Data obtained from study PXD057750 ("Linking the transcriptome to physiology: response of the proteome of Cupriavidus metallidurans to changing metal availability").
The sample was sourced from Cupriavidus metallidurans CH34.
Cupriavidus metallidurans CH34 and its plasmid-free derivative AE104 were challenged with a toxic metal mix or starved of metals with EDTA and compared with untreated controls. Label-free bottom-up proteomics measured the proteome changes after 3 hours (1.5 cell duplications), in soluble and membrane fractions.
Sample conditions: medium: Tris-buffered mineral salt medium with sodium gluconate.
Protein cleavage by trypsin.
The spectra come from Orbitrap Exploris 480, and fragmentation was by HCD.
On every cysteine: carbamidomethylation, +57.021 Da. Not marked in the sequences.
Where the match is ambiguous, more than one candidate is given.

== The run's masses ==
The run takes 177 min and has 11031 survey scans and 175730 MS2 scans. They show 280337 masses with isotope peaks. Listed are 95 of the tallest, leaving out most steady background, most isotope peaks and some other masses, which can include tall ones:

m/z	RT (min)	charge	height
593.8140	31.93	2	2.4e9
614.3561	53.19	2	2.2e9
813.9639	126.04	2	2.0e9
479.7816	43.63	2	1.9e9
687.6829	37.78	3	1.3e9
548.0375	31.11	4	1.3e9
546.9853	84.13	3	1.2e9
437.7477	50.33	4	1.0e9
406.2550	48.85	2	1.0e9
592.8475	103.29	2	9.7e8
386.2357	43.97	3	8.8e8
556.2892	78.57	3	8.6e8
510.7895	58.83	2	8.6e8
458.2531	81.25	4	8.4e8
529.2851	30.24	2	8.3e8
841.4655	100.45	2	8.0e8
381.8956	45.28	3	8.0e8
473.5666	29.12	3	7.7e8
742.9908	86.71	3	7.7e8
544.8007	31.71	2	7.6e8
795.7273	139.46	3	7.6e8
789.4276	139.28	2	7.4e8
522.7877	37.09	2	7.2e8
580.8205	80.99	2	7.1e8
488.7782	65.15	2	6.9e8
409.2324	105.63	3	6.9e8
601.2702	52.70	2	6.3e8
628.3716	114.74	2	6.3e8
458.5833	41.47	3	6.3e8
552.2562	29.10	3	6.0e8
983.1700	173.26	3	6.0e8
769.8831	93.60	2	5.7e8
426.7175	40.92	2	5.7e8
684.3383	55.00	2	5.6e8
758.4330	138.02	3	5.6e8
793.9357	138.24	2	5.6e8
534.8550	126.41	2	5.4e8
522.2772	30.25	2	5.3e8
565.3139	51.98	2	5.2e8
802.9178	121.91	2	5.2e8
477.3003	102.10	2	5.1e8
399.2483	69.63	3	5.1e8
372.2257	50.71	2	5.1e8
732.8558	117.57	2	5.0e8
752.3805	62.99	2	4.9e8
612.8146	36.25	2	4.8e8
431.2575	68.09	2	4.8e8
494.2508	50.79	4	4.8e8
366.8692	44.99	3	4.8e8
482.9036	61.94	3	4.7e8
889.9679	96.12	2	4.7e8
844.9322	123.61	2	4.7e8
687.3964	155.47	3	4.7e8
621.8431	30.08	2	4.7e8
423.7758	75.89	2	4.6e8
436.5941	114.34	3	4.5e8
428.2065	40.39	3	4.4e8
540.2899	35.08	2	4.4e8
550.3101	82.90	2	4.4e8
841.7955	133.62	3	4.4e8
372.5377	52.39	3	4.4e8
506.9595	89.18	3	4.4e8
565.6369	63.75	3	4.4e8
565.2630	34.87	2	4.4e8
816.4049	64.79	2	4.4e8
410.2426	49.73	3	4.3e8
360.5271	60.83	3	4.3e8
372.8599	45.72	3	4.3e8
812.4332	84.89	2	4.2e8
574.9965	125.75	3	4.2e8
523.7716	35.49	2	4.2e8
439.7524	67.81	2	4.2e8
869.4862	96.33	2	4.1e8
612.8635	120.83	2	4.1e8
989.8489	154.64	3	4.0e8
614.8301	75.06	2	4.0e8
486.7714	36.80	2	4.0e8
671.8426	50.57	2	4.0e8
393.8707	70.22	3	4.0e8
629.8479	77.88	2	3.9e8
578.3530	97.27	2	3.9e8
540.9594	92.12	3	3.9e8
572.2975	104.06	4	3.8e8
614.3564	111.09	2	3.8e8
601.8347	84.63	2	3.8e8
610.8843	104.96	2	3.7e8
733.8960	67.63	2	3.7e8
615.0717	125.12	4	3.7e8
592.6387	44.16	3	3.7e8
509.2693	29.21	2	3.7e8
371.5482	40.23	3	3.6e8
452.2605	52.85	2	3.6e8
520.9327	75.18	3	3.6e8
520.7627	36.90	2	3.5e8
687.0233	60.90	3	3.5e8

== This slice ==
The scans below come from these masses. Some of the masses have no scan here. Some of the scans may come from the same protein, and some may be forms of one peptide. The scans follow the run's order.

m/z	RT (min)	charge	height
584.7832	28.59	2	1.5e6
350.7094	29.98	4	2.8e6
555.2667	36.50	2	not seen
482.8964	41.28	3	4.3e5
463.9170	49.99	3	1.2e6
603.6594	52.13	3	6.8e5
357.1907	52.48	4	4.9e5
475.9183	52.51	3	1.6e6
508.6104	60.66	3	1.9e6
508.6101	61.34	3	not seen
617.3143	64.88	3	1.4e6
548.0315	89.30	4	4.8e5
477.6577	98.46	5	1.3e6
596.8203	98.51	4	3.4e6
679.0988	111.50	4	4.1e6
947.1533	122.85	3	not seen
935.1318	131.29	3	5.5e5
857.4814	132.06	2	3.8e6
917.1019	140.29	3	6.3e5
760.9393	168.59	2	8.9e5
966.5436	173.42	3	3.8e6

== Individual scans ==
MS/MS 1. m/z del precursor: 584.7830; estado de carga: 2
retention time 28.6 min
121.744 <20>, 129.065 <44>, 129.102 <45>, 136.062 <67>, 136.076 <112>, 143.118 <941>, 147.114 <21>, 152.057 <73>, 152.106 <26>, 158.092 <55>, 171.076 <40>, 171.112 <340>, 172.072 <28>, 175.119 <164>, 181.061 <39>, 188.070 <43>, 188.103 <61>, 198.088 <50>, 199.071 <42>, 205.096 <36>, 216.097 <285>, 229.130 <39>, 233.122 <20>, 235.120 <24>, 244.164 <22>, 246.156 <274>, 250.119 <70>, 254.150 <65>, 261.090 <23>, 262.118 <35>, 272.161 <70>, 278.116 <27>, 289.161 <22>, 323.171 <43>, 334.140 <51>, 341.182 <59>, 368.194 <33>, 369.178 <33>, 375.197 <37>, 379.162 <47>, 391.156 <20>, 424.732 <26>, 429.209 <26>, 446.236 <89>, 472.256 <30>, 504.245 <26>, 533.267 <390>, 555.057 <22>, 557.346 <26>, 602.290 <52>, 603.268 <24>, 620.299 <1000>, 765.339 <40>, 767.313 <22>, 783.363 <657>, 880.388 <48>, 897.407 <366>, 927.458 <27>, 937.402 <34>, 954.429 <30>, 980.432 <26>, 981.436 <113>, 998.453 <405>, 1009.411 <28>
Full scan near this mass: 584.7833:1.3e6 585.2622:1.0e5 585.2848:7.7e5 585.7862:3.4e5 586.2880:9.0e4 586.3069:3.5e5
Ion assignments:
175.12 → y1
246.16 → y2
375.20 → y3
446.24 → y4
533.27 → y5
620.30 → y6
783.36 → y7
897.41 → y8
998.45 → y9
171.11 → b2
272.16 → b3
158.09 → y1-NH3
229.13 → y2-NH3
429.21 → y4-NH3
602.29 → y6-H2O
603.27 → y6-NH3
254.15 → b3-H2O
368.19 → b4-H2O
369.18 → b4-NH3
143.12 → a2
244.16 → a3
188.10 → internal TN-CO
198.09 → internal TN-H2O
216.10 → internal TN
250.12 → internal NY-CO
278.12 → internal NY
379.16 → internal TNY
136.08 → imm. Y
Call: GITNYSSAEAR (prob. 0.99)
From: Glutamate 5-kinase (proB, Q1LIQ1)

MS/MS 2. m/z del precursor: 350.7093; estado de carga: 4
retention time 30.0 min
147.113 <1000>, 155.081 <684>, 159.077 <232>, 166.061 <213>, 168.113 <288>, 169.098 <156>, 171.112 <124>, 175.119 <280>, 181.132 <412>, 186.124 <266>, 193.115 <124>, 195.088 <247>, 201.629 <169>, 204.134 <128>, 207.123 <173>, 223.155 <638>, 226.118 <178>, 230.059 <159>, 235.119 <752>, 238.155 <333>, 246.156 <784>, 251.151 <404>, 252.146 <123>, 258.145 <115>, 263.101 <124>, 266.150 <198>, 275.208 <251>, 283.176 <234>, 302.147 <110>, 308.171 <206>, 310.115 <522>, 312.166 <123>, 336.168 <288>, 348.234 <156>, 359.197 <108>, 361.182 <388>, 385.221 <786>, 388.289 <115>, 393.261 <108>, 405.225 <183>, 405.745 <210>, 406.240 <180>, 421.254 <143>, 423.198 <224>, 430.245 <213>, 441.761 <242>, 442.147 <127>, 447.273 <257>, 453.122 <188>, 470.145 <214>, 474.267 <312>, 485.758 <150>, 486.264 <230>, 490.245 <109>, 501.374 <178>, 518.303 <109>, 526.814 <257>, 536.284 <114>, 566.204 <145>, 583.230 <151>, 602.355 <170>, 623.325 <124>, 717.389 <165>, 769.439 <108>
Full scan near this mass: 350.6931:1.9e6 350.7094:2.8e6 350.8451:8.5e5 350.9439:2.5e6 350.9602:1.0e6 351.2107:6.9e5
Ion assignments: none made
Call: unassigned

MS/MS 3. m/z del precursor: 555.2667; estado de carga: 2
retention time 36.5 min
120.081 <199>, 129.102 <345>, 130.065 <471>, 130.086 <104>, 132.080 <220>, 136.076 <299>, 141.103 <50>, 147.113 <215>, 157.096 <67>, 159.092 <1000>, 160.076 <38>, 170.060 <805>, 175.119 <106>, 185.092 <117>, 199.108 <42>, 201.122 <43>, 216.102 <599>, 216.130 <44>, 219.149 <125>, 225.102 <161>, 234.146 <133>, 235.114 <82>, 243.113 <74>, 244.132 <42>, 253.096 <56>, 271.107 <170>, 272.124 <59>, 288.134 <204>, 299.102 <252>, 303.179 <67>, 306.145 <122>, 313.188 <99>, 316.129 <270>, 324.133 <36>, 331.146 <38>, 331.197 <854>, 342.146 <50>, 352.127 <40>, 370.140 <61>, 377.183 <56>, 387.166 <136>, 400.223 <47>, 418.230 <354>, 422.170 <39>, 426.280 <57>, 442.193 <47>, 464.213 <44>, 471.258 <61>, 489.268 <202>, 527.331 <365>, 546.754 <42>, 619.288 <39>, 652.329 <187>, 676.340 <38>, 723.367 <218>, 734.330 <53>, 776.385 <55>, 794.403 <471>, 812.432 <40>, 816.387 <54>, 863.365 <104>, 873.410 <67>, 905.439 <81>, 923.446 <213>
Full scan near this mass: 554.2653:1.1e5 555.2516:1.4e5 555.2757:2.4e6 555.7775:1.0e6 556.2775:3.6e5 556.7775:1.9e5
Ion assignments:
147.11 → y1
234.15 → y2
331.20 → y3
418.23 → y4
489.27 → y5
652.33 → y6
723.37 → y7
794.40 → y8
923.45 → y9
316.13 → b2
387.17 → b3
129.10 → y1-H2O
130.09 → y1-NH3
313.19 → y3-H2O
471.26 → y5-H2O
776.39 → y8-H2O
905.44 → y9-H2O
288.13 → a2
546.75 → prec-NH3(2+)
157.10 → internal SP-CO
185.09 → internal SP
272.12 → internal EAA
306.15 → internal AAY
377.18 → internal AAYA
136.08 → imm. Y
159.09 → imm. W
Call: WEAAYASPSK (prob. 0.99)
From: Bacteriocin-protection protein (Rmet_5010, Q1LDA4)

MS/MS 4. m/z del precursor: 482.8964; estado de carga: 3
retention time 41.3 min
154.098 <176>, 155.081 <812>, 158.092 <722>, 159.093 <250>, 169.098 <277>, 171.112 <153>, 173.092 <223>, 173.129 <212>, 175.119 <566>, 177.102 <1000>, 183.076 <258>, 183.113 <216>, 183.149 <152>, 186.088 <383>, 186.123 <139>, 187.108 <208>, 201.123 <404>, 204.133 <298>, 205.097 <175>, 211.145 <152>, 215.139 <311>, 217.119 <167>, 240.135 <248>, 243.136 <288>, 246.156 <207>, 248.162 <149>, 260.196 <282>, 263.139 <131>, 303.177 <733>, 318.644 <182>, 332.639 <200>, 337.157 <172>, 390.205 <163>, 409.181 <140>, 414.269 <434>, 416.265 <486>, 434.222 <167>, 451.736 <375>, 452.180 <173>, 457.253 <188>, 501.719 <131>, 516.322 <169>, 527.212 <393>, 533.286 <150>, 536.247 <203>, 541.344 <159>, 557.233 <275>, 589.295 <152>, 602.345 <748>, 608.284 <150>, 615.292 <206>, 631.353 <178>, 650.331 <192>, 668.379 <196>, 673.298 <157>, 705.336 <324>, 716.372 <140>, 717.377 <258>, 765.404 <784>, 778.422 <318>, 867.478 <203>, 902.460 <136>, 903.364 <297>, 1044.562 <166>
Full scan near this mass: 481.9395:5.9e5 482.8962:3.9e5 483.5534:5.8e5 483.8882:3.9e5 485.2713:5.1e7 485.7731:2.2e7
Ion assignments:
175.12 → y1
303.18 → y2
416.27 → y3
602.35 → y4
765.40 → y5
902.46 → y6
451.74 → y6(2+)
158.09 → y1-NH3
615.29 → y9-H2O(2+)
183.08 → b2-NH3
527.21 → b5-H2O
332.64 → b6-H2O(2+)
159.09 → imm. W
Call: QAESEHYWLQR (prob. 0.95)
From: Bacteriocin-protection protein (Rmet_5010, Q1LDA4)

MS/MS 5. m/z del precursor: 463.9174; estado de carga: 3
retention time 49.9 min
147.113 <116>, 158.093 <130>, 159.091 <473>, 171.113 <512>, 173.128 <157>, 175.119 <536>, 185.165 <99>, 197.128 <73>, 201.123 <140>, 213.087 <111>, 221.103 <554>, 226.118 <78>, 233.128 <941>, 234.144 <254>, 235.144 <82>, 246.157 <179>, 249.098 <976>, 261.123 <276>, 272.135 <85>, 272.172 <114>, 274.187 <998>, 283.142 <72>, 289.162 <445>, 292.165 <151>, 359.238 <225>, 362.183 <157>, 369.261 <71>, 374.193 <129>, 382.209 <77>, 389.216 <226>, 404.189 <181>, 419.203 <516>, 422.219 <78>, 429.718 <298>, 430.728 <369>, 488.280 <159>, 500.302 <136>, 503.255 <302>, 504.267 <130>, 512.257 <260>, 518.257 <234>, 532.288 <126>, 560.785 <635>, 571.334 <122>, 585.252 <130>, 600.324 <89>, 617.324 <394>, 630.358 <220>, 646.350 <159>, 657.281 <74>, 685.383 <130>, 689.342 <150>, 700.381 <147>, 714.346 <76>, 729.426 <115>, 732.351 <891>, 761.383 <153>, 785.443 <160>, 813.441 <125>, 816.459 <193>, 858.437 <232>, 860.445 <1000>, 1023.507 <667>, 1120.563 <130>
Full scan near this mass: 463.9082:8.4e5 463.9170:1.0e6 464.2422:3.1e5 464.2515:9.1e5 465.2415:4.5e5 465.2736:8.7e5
Ion assignments:
175.12 → y1
246.16 → y2
359.24 → y3
488.28 → y4
617.32 → y5
732.35 → y6
860.45 → y7
430.73 → y7(2+)
1023.51 → y8
512.26 → y8(2+)
1120.56 → y9
560.79 → y9(2+)
374.19 → y9(3+)
171.11 → b2
158.09 → y1-NH3
714.35 → y6-H2O
503.26 → y8-H2O(2+)
389.22 → internal PYK
Call: LGVPYKDEEIAR (prob. 0.99)
From: Cbb3-type cytochrome oxidase, monoheme subunit II (ccoO, Q1LLQ4)

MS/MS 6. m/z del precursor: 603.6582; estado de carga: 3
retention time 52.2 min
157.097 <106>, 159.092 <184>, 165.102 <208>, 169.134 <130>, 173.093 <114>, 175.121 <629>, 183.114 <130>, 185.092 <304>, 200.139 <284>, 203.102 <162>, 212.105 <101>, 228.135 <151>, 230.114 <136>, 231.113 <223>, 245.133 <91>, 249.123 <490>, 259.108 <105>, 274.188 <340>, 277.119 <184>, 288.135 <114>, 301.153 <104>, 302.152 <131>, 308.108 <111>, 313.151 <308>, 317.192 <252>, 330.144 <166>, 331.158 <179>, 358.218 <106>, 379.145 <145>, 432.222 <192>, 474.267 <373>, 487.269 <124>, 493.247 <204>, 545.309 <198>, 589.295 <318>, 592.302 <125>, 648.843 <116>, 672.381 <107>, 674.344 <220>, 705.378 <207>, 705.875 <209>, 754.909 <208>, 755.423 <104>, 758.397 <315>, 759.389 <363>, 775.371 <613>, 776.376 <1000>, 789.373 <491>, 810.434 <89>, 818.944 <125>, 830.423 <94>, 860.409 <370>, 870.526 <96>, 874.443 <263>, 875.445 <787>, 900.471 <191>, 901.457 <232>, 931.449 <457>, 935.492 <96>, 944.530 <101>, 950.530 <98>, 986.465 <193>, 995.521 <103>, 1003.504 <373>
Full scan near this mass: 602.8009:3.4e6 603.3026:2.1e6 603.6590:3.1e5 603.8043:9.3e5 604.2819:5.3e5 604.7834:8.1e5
Ion assignments:
175.12 → y1
874.44 → y7
592.30 → y10(2+)
648.84 → y11(2+)
705.38 → y12(2+)
754.91 → y13(2+)
818.94 → y14(2+)
173.09 → b2
301.15 → b3
810.43 → y14-NH3(2+)
705.88 → y12(2+) 13C
Call: TAQVLLTHADLADRER (prob. 0.90)
From: Glutamate 5-kinase (proB, Q1LIQ1)
Another precursor seems to contribute: EFAADEIDAAR, charge 2, m/z 604.28; its peaks: b2 277.12, y4 432.22, y5 545.31, y7 789.37, y9 931.45

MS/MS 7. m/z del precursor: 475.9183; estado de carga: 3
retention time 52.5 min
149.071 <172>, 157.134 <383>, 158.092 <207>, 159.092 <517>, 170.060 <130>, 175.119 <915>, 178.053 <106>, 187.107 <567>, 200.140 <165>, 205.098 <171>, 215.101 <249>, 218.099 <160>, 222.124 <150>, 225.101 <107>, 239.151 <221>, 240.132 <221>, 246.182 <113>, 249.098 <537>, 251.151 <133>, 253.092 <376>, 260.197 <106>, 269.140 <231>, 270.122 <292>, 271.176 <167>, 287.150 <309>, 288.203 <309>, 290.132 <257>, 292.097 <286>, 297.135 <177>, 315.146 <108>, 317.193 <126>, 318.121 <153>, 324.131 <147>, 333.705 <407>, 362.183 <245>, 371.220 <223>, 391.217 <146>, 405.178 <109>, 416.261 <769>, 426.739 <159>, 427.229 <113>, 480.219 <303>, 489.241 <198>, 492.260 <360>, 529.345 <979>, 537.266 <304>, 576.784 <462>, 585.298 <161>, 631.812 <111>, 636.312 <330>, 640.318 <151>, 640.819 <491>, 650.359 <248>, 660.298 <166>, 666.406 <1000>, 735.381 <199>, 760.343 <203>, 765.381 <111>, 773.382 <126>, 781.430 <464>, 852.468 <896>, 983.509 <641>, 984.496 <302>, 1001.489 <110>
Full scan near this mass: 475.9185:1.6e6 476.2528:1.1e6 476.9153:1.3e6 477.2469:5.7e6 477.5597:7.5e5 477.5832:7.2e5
Ion assignments:
175.12 → y1
288.20 → y2
416.26 → y3
529.35 → y4
666.41 → y5
333.71 → y5(2+)
781.43 → y6
391.22 → y6(2+)
852.47 → y7
426.74 → y7(2+)
983.51 → y8
492.26 → y8(2+)
585.30 → y9(2+)
222.12 → b3(2+)
760.34 → b6
158.09 → y1-NH3
271.18 → y2-NH3
576.78 → y9-NH3(2+)
640.32 → y10-H2O(2+)
640.82 → y10-NH3(2+)
239.15 → b2-H2O
240.13 → b2-NH3
251.15 → internal HL
253.09 → internal DH
287.15 → internal QW-CO
315.15 → internal QW
324.13 → internal ADH
159.09 → imm. W
Call: KQWMADHLQLR (prob. 0.99)
From: Glutamate 5-kinase (proB, Q1LIQ1)

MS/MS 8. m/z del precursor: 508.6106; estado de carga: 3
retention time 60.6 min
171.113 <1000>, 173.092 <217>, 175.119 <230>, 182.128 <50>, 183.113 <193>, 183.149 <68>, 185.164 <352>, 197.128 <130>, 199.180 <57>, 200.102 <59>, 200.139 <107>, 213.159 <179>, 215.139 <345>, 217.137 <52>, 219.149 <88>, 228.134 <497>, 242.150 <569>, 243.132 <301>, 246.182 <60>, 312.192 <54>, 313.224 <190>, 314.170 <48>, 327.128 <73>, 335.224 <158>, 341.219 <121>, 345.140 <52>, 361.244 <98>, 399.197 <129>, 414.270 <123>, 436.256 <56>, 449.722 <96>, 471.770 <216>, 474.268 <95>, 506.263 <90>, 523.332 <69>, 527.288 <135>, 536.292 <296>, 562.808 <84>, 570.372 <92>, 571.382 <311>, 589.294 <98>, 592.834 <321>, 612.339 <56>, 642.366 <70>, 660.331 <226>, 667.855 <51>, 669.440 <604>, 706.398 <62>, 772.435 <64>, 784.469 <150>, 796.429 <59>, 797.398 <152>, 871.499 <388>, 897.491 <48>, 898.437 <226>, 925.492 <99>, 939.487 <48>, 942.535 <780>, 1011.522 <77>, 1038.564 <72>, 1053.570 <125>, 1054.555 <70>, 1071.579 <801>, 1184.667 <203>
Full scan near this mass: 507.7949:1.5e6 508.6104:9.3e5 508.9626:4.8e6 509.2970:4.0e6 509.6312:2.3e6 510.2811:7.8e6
Against scan 6, the neutral mass is about 285.14 Da lighter. Recurring here: scan 6's b2 and y1. Moved by the same mass, divided by the ion's charge: that scan's y7 to 589.29 (y5 here), y10(2+) to 449.72 (y8(2+) here), y11(2+) to 506.26 (y9(2+) here), y12(2+) to 562.81 (y10(2+) here), y13(2+) to 612.34 (y11(2+) here).
Ion assignments:
175.12 → y1
474.27 → y4
589.29 → y5
660.33 → y6
797.40 → y7
399.20 → y7(2+)
898.44 → y8
449.72 → y8(2+)
1011.52 → y9
506.26 → y9(2+)
562.81 → y10(2+)
612.34 → y11(2+)
173.09 → b2
667.86 → y12-NH3(2+)
Call: TAQVLLTHADLADR (prob. 0.99)
From: Glutamate 5-kinase (proB, Q1LIQ1)
Another precursor seems to contribute: LGAVIEASDVRPAVK, charge 3, m/z 508.96; its peaks: b2 171.11, b3 242.15, y2 246.18, b4 341.22, y4 414.27, y5 570.37, y6 669.44, y7 784.47, y8 871.50, y9 942.54, y10 1071.58, y11 1184.67

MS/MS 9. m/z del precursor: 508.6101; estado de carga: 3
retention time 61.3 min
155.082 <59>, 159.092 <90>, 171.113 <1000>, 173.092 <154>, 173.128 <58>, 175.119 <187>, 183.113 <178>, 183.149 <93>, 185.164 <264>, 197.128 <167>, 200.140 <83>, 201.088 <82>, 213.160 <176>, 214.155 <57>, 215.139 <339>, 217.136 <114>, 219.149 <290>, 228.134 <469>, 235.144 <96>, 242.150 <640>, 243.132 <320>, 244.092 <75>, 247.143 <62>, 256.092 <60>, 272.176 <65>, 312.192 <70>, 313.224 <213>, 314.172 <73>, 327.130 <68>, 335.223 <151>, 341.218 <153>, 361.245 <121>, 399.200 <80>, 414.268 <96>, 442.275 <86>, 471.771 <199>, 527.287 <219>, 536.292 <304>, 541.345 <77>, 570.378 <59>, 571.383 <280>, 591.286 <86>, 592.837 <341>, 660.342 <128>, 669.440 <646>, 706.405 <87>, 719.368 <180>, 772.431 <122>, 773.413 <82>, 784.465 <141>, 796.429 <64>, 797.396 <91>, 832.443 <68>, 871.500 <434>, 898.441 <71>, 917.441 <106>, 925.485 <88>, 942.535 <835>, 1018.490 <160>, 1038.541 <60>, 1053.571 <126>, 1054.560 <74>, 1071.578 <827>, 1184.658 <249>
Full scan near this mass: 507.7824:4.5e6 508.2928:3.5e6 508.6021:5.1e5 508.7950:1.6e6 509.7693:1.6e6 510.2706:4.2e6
The same precursor as scan 8. The peaks in common include that scan's b2, y1, y6, y7, y7(2+) and y8.
Ion assignments:
175.12 → y1
660.34 → y6
797.40 → y7
399.20 → y7(2+)
898.44 → y8
173.09 → b2
155.08 → b2-H2O
Call: TAQVLLTHADLADR (prob. 0.90)
From: Glutamate 5-kinase (proB, Q1LIQ1)
Another precursor seems to contribute: LGAVIEASDVRPAVK, charge 3, m/z 508.96; its peaks: b2 171.11, b3 242.15, b4 341.22, y5 570.38, y6 669.44, y7 784.47, y8 871.50, y9 942.54, y10 1071.58

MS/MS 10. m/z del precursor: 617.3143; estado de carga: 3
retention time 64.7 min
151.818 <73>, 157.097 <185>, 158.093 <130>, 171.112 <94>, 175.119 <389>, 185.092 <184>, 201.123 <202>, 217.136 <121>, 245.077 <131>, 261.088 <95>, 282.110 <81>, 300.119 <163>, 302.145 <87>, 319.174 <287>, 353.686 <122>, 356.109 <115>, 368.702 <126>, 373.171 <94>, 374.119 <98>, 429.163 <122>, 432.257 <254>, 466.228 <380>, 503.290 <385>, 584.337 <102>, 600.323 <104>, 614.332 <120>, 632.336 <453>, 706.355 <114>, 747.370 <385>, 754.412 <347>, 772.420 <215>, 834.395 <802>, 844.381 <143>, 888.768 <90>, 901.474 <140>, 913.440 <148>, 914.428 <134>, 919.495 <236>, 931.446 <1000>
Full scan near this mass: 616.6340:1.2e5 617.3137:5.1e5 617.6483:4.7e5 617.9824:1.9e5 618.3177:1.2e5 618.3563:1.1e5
Ion assignments:
175.12 → y1
319.17 → y3
432.26 → y4
503.29 → y5
632.34 → y6
747.37 → y7
834.40 → y8
931.45 → y9
466.23 → y9(2+)
584.34 → b6
772.42 → b8
919.50 → b9
158.09 → y1-NH3
302.15 → y3-NH3
614.33 → y6-H2O
913.44 → y9-H2O
914.43 → y9-NH3
754.41 → b8-H2O
901.47 → b9-H2O
157.10 → internal PS-CO
185.09 → internal PS
201.12 → internal LS
245.08 → internal DE
282.11 → internal PSD-H2O
300.12 → internal PSD
429.16 → internal PSDE
Call: KVLAGDTSFPSDEALSGR (prob. 0.99)
From: Response regulator VsrC transcription regulator protein NarL-family (vsrC, Q1LJC3)

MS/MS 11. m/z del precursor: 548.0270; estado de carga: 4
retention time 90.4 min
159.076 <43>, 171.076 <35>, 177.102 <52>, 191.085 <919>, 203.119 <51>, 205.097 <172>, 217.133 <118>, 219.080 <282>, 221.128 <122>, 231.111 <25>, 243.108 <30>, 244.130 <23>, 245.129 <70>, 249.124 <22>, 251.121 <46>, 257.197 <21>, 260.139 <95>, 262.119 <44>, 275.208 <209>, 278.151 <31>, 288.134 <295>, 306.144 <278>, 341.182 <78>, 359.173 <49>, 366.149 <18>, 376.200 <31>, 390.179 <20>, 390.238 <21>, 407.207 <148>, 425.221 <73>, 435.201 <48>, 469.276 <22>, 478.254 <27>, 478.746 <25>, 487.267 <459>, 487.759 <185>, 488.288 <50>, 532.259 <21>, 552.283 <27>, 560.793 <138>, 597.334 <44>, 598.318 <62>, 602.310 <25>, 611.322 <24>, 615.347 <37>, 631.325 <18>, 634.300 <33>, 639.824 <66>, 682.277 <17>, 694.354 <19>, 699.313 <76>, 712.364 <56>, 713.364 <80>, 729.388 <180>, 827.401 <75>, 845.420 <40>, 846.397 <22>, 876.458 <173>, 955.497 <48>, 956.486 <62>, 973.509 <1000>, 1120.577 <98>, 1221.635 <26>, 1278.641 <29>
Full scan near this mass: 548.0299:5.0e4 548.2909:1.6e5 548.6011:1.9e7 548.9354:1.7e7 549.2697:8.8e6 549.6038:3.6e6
Ion assignments: none made
Call: none found
Several fragments fit a peptide of similar m/z: SMFGTFPFNQPDKK, charge 3, m/z 548.60; its peaks: b2 219.08, y2 275.21, b3 366.15, y3 390.24, y5 615.35, y6 729.39, y7 876.46, y8 973.51, y9 1120.58, y11 1278.64

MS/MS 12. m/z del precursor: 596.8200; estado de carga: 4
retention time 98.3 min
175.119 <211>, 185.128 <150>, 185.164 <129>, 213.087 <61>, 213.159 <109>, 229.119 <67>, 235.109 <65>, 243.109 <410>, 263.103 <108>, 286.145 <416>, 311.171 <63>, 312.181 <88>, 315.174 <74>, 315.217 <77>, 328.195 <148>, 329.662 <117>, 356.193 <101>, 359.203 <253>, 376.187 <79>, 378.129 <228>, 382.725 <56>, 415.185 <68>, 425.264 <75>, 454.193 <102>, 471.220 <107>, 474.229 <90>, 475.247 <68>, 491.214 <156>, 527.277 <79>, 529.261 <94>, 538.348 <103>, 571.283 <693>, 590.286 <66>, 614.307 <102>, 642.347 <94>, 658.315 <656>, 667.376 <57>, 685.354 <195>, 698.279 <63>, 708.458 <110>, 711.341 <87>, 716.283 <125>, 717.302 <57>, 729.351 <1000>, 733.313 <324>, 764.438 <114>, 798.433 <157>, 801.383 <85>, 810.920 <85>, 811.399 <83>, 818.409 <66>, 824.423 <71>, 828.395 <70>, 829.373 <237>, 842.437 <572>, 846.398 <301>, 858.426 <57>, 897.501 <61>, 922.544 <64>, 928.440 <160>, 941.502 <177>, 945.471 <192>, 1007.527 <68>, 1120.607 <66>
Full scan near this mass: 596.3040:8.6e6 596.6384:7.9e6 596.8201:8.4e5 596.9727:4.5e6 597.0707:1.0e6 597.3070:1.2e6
Ion assignments:
175.12 → y1
312.18 → y2
425.26 → y3
538.35 → y4
667.38 → y5
764.44 → y6
382.73 → y6(2+)
1007.53 → y8
1120.61 → y9
529.26 → b5
642.35 → b6
858.43 → b8
810.92 → b15(2+)
798.43 → y14-H2O(2+)
527.28 → b10-NH3(2+)
Call: KPSSEIESVLGHLNEPELIHR (prob. 0.90)
From: Glutamate 5-kinase (proB, Q1LIQ1)

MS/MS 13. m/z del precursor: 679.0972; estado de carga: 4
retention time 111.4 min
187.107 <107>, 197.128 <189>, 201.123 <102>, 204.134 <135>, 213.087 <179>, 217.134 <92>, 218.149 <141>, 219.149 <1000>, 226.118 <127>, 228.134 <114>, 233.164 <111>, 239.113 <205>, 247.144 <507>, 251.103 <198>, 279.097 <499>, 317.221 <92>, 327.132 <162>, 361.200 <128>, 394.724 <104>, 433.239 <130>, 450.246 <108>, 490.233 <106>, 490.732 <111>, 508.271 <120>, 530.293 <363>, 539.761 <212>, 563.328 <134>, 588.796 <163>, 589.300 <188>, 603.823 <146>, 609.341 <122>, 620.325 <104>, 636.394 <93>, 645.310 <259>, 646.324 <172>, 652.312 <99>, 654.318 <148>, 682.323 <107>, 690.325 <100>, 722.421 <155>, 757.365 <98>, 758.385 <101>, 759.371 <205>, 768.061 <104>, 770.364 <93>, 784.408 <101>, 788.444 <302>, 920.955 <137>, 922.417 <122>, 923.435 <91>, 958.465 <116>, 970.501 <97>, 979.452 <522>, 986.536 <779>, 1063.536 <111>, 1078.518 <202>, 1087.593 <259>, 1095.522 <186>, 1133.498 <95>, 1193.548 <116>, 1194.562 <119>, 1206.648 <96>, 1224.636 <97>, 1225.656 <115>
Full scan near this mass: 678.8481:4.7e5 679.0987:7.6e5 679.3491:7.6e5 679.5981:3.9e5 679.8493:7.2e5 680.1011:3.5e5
Ion assignments: none made
Call: none found

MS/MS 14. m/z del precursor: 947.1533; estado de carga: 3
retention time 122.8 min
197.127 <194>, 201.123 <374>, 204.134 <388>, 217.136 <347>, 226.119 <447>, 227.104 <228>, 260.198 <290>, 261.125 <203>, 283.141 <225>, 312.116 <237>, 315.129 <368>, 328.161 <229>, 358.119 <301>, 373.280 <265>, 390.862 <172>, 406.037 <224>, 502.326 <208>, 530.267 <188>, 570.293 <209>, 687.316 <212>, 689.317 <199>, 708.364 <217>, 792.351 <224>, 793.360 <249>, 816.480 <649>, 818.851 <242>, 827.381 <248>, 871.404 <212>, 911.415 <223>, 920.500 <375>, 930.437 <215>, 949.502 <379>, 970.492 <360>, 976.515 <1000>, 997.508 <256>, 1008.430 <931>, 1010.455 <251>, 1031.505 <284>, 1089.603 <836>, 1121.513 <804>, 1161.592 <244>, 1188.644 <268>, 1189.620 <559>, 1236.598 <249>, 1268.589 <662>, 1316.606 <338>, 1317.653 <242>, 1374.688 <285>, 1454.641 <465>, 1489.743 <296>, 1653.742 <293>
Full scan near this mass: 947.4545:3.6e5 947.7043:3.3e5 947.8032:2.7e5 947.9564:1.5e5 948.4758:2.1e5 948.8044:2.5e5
Ion assignments: none made
Call: none found

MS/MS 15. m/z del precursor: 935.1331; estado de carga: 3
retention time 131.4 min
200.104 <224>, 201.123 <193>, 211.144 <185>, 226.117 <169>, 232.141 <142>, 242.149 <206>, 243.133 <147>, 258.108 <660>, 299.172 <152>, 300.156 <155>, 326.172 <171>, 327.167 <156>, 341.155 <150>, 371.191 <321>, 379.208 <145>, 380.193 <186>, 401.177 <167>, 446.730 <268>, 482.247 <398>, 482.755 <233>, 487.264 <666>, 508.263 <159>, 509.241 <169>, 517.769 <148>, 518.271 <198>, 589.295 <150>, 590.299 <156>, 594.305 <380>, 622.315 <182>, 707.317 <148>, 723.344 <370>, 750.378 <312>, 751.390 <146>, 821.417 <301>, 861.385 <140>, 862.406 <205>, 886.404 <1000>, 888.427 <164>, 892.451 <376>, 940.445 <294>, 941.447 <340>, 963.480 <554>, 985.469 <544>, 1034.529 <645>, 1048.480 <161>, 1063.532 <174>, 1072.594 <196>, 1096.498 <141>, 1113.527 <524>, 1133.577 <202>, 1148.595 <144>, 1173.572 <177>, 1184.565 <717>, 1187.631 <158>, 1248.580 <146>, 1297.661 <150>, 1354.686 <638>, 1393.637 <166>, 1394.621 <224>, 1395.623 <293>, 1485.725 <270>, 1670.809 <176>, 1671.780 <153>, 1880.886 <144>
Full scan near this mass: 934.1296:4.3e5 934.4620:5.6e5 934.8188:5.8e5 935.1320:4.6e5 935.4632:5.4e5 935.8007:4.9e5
Ion assignments:
232.14 → y2
379.21 → y3
594.31 → y5
723.34 → y6
886.40 → y7
985.47 → y8
1113.53 → y9
1184.57 → y10
1297.66 → y11
1354.69 → y12
1485.73 → y13
1670.81 → y15
243.13 → b2
380.19 → b3
509.24 → b4
622.32 → b5
750.38 → b6
821.42 → b7
892.45 → b8
446.73 → b8(2+)
963.48 → b9
482.25 → b9(2+)
1034.53 → b10
517.77 → b10(2+)
1133.58 → b11
1096.50 → y9-NH3
1173.57 → b12-NH3
200.10 → internal QA
242.15 → internal LQ
299.17 → internal AQV
371.19 → internal ELQ
Call: EIHELQAAAAVGQMGLAQVYESQFGR (prob. 0.95)
From: Glutamate 5-kinase (proB, Q1LIQ1)

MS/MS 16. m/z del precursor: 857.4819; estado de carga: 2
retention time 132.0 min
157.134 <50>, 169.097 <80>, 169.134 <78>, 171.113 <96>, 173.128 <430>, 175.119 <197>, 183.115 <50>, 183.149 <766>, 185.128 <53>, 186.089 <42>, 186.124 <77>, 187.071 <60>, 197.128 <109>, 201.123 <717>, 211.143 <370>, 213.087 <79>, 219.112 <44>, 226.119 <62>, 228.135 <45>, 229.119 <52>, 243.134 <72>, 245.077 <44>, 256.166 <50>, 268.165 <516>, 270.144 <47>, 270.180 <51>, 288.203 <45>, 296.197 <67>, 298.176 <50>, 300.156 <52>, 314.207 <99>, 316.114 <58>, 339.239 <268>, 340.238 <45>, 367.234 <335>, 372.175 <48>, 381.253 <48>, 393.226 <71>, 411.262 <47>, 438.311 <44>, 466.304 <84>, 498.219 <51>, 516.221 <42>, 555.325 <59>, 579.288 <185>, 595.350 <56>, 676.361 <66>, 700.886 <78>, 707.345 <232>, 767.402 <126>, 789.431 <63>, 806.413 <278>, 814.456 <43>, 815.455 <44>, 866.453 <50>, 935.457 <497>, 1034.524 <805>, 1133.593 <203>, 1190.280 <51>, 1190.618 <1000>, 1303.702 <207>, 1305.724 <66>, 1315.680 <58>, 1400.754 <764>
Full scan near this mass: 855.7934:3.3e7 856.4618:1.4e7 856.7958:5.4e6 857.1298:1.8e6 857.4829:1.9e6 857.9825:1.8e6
Ion assignments:
175.12 → y1
393.23 → y3
579.29 → y5
707.35 → y6
806.41 → y7
935.46 → y8
1034.52 → y9
1133.59 → y10
1190.62 → y11
1303.70 → y12
1400.75 → y13
700.89 → y13(2+)
201.12 → b2
314.21 → b3
411.26 → b4
183.12 → b2-H2O
296.20 → b3-H2O
173.13 → a2
171.11 → internal IG
183.15 → internal LP-CO
186.09 → internal QG
187.07 → internal GE
211.14 → internal LP
219.11 → internal FA
228.14 → internal VQ
229.12 → internal VE
256.17 → internal GVV
268.17 → internal PIG
270.18 → internal IGV
367.23 → internal PIGV
466.30 → internal PIGVV
Call: SLLPIGVVEVQGEFAR (prob. 0.99)
From: Glutamate 5-kinase (proB, Q1LIQ1)

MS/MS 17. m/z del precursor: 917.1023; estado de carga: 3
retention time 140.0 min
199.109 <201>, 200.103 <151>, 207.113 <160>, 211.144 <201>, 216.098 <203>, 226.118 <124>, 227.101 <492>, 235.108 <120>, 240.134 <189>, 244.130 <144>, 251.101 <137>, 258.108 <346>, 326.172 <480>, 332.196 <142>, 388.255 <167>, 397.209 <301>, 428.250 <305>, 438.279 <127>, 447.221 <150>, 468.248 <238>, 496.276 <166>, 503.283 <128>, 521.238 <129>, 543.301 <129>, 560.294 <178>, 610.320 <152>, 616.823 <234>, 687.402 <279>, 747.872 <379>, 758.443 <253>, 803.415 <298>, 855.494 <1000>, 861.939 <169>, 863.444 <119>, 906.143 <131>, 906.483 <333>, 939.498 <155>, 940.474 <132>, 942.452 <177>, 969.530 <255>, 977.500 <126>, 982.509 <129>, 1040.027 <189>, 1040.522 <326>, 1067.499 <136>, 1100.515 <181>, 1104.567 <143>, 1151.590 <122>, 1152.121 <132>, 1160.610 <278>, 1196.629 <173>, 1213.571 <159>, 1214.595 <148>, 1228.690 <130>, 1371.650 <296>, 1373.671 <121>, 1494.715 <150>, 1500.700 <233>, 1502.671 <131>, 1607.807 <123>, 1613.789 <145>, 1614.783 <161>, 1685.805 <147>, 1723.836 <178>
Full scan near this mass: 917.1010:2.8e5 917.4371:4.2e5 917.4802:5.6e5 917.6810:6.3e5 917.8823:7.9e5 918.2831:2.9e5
Ion assignments:
332.20 → y3
447.22 → y4
560.29 → y5
803.42 → y7
940.47 → y8
1100.52 → y9
1213.57 → y10
1371.65 → y12
1500.70 → y13
1613.79 → y14
942.45 → y17(2+)
1067.50 → y19(2+)
216.10 → b3
1614.78 → y14 13C
Call: SAGEATVSYAQAIESALCHGWIDGQK (prob. 0.99)
From: Bacteriocin-protection protein (Rmet_5010, Q1LDA4)

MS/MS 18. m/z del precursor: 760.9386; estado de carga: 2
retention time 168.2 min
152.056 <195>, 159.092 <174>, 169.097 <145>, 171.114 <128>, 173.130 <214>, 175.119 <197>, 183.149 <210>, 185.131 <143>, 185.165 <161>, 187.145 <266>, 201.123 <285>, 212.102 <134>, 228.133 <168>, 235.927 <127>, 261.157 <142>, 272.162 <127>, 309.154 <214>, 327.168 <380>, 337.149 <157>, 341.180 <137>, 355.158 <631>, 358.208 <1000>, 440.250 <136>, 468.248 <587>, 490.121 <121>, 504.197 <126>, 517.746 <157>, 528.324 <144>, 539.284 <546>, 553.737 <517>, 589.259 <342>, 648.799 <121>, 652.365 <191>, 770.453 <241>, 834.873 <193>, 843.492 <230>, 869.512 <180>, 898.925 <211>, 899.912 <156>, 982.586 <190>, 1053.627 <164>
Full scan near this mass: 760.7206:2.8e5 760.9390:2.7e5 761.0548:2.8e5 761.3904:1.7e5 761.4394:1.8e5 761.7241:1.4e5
Ion assignments:
261.16 → y2
358.21 → y3
528.32 → y5
770.45 → y7
869.51 → y8
982.59 → y9
1053.63 → y10
355.16 → b4
468.25 → b5
539.28 → b6
652.37 → b7
341.18 → y3-NH3
337.15 → b4-H2O
327.17 → a4
440.25 → a5
171.11 → internal GL
185.13 → internal LA
212.10 → internal PN
Call: [Gln->pyro-Glu]-QGSVLALVLEGLPNK (prob. 0.99)
From: Response regulator VsrC transcription regulator protein NarL-family (vsrC, Q1LJC3)

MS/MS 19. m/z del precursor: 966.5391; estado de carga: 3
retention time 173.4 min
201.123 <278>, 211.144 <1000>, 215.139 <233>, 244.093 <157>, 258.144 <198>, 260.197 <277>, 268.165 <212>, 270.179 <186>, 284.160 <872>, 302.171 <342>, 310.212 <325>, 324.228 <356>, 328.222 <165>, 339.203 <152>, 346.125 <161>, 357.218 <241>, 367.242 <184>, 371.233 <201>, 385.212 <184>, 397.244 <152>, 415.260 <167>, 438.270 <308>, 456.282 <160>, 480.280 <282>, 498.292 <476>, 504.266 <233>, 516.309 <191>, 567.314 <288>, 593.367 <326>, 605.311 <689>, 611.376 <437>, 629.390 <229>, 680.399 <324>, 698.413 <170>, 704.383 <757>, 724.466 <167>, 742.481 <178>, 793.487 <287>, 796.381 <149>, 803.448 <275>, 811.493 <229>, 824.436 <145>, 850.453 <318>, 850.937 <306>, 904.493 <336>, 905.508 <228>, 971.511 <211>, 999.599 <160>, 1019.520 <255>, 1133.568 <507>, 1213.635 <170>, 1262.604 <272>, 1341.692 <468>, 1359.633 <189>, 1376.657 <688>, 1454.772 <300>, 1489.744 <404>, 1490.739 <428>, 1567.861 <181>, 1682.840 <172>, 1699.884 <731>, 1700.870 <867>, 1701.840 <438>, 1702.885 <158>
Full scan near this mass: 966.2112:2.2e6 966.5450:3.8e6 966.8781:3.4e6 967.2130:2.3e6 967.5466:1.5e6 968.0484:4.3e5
Ion assignments:
260.20 → y2
504.27 → y4
605.31 → y5
704.38 → y6
803.45 → y7
904.49 → y8
1019.52 → y9
1133.57 → y10
1262.60 → y11
1376.66 → y12
1489.74 → y13
1699.88 → y15
850.45 → y15(2+)
302.17 → b3
415.26 → b4
516.31 → b5
629.39 → b6
742.48 → b7
999.60 → b10
371.23 → y3-H2O
1359.63 → y12-NH3
1682.84 → y15-NH3
284.16 → b3-H2O
397.24 → b4-H2O
498.29 → b5-H2O
611.38 → b6-H2O
724.47 → b7-H2O
811.49 → b8-H2O
201.12 → internal LS
211.14 → internal PI
215.14 → internal TL
244.09 → internal NE
258.14 → internal SLG
270.18 → internal LGV
310.21 → internal VPI
324.23 → internal PII
328.22 → internal TLL
346.13 → internal TDE
438.27 → internal PIIN
567.31 → internal PIINE
1490.74 → y13 13C
Call: STLLTLLSLGVVPIINENDTVVTDEIK picked at isotope +1 (prob. 0.60) / other (prob. 0.40)
From: Glutamate 5-kinase (proB, Q1LIQ1), if the peptide is right

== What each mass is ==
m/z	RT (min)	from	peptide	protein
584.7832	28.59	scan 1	GITNYSSAEAR	proB
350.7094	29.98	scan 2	unknown	-
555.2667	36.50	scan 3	WEAAYASPSK	Bacteriocin-protection protein (Q1LDA4)
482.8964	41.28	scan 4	QAESEHYWLQR	Bacteriocin-protection protein (Q1LDA4)
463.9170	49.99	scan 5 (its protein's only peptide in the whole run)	LGVPYKDEEIAR	ccoO (rests on one peptide)
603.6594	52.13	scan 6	TAQVLLTHADLADRER	proB
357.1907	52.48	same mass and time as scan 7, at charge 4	KQWMADHLQLR	proB
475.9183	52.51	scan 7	KQWMADHLQLR	proB
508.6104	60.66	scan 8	TAQVLLTHADLADR	proB
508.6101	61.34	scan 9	TAQVLLTHADLADR	proB
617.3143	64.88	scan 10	KVLAGDTSFPSDEALSGR	vsrC
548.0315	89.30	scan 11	unknown	-
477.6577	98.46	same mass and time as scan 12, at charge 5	KPSSEIESVLGHLNEPELIHR	proB
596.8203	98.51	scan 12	KPSSEIESVLGHLNEPELIHR	proB
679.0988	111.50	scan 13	unknown	-
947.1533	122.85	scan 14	unknown	-
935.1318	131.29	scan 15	EIHELQAAAAVGQMGLAQVYESQFGR	proB
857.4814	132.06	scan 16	SLLPIGVVEVQGEFAR	proB
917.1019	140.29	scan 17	SAGEATVSYAQAIESALCHGWIDGQK	Bacteriocin-protection protein (Q1LDA4)
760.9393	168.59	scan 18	[Gln->pyro-Glu]-QGSVLALVLEGLPNK	vsrC
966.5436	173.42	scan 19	STLLTLLSLGVVPIINENDTVVTDEIK picked at isotope +1 (uncertain)	proB, if the peptide is right

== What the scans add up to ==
- Scans 1, 6, 7, 8, 9, 12, 15 and 16: 7 peptides of Glutamate 5-kinase (proB, Q1LIQ1). These scans cover residues 72-97, 102-117, 270-280, 299-314, 331-341 and 346-366 of its 372 residues. Scan 19 may belong here too.
- Scans 3, 4 and 17: 3 peptides of Bacteriocin-protection protein (Rmet_5010, Q1LDA4). These scans cover residues 57-93 and 137-146 of its 210 residues.
- Scans 10 and 18: 2 peptides of Response regulator VsrC transcription regulator protein NarL-family (vsrC, Q1LJC3). These scans cover residues 122-139 and 162-176 of its 219 residues.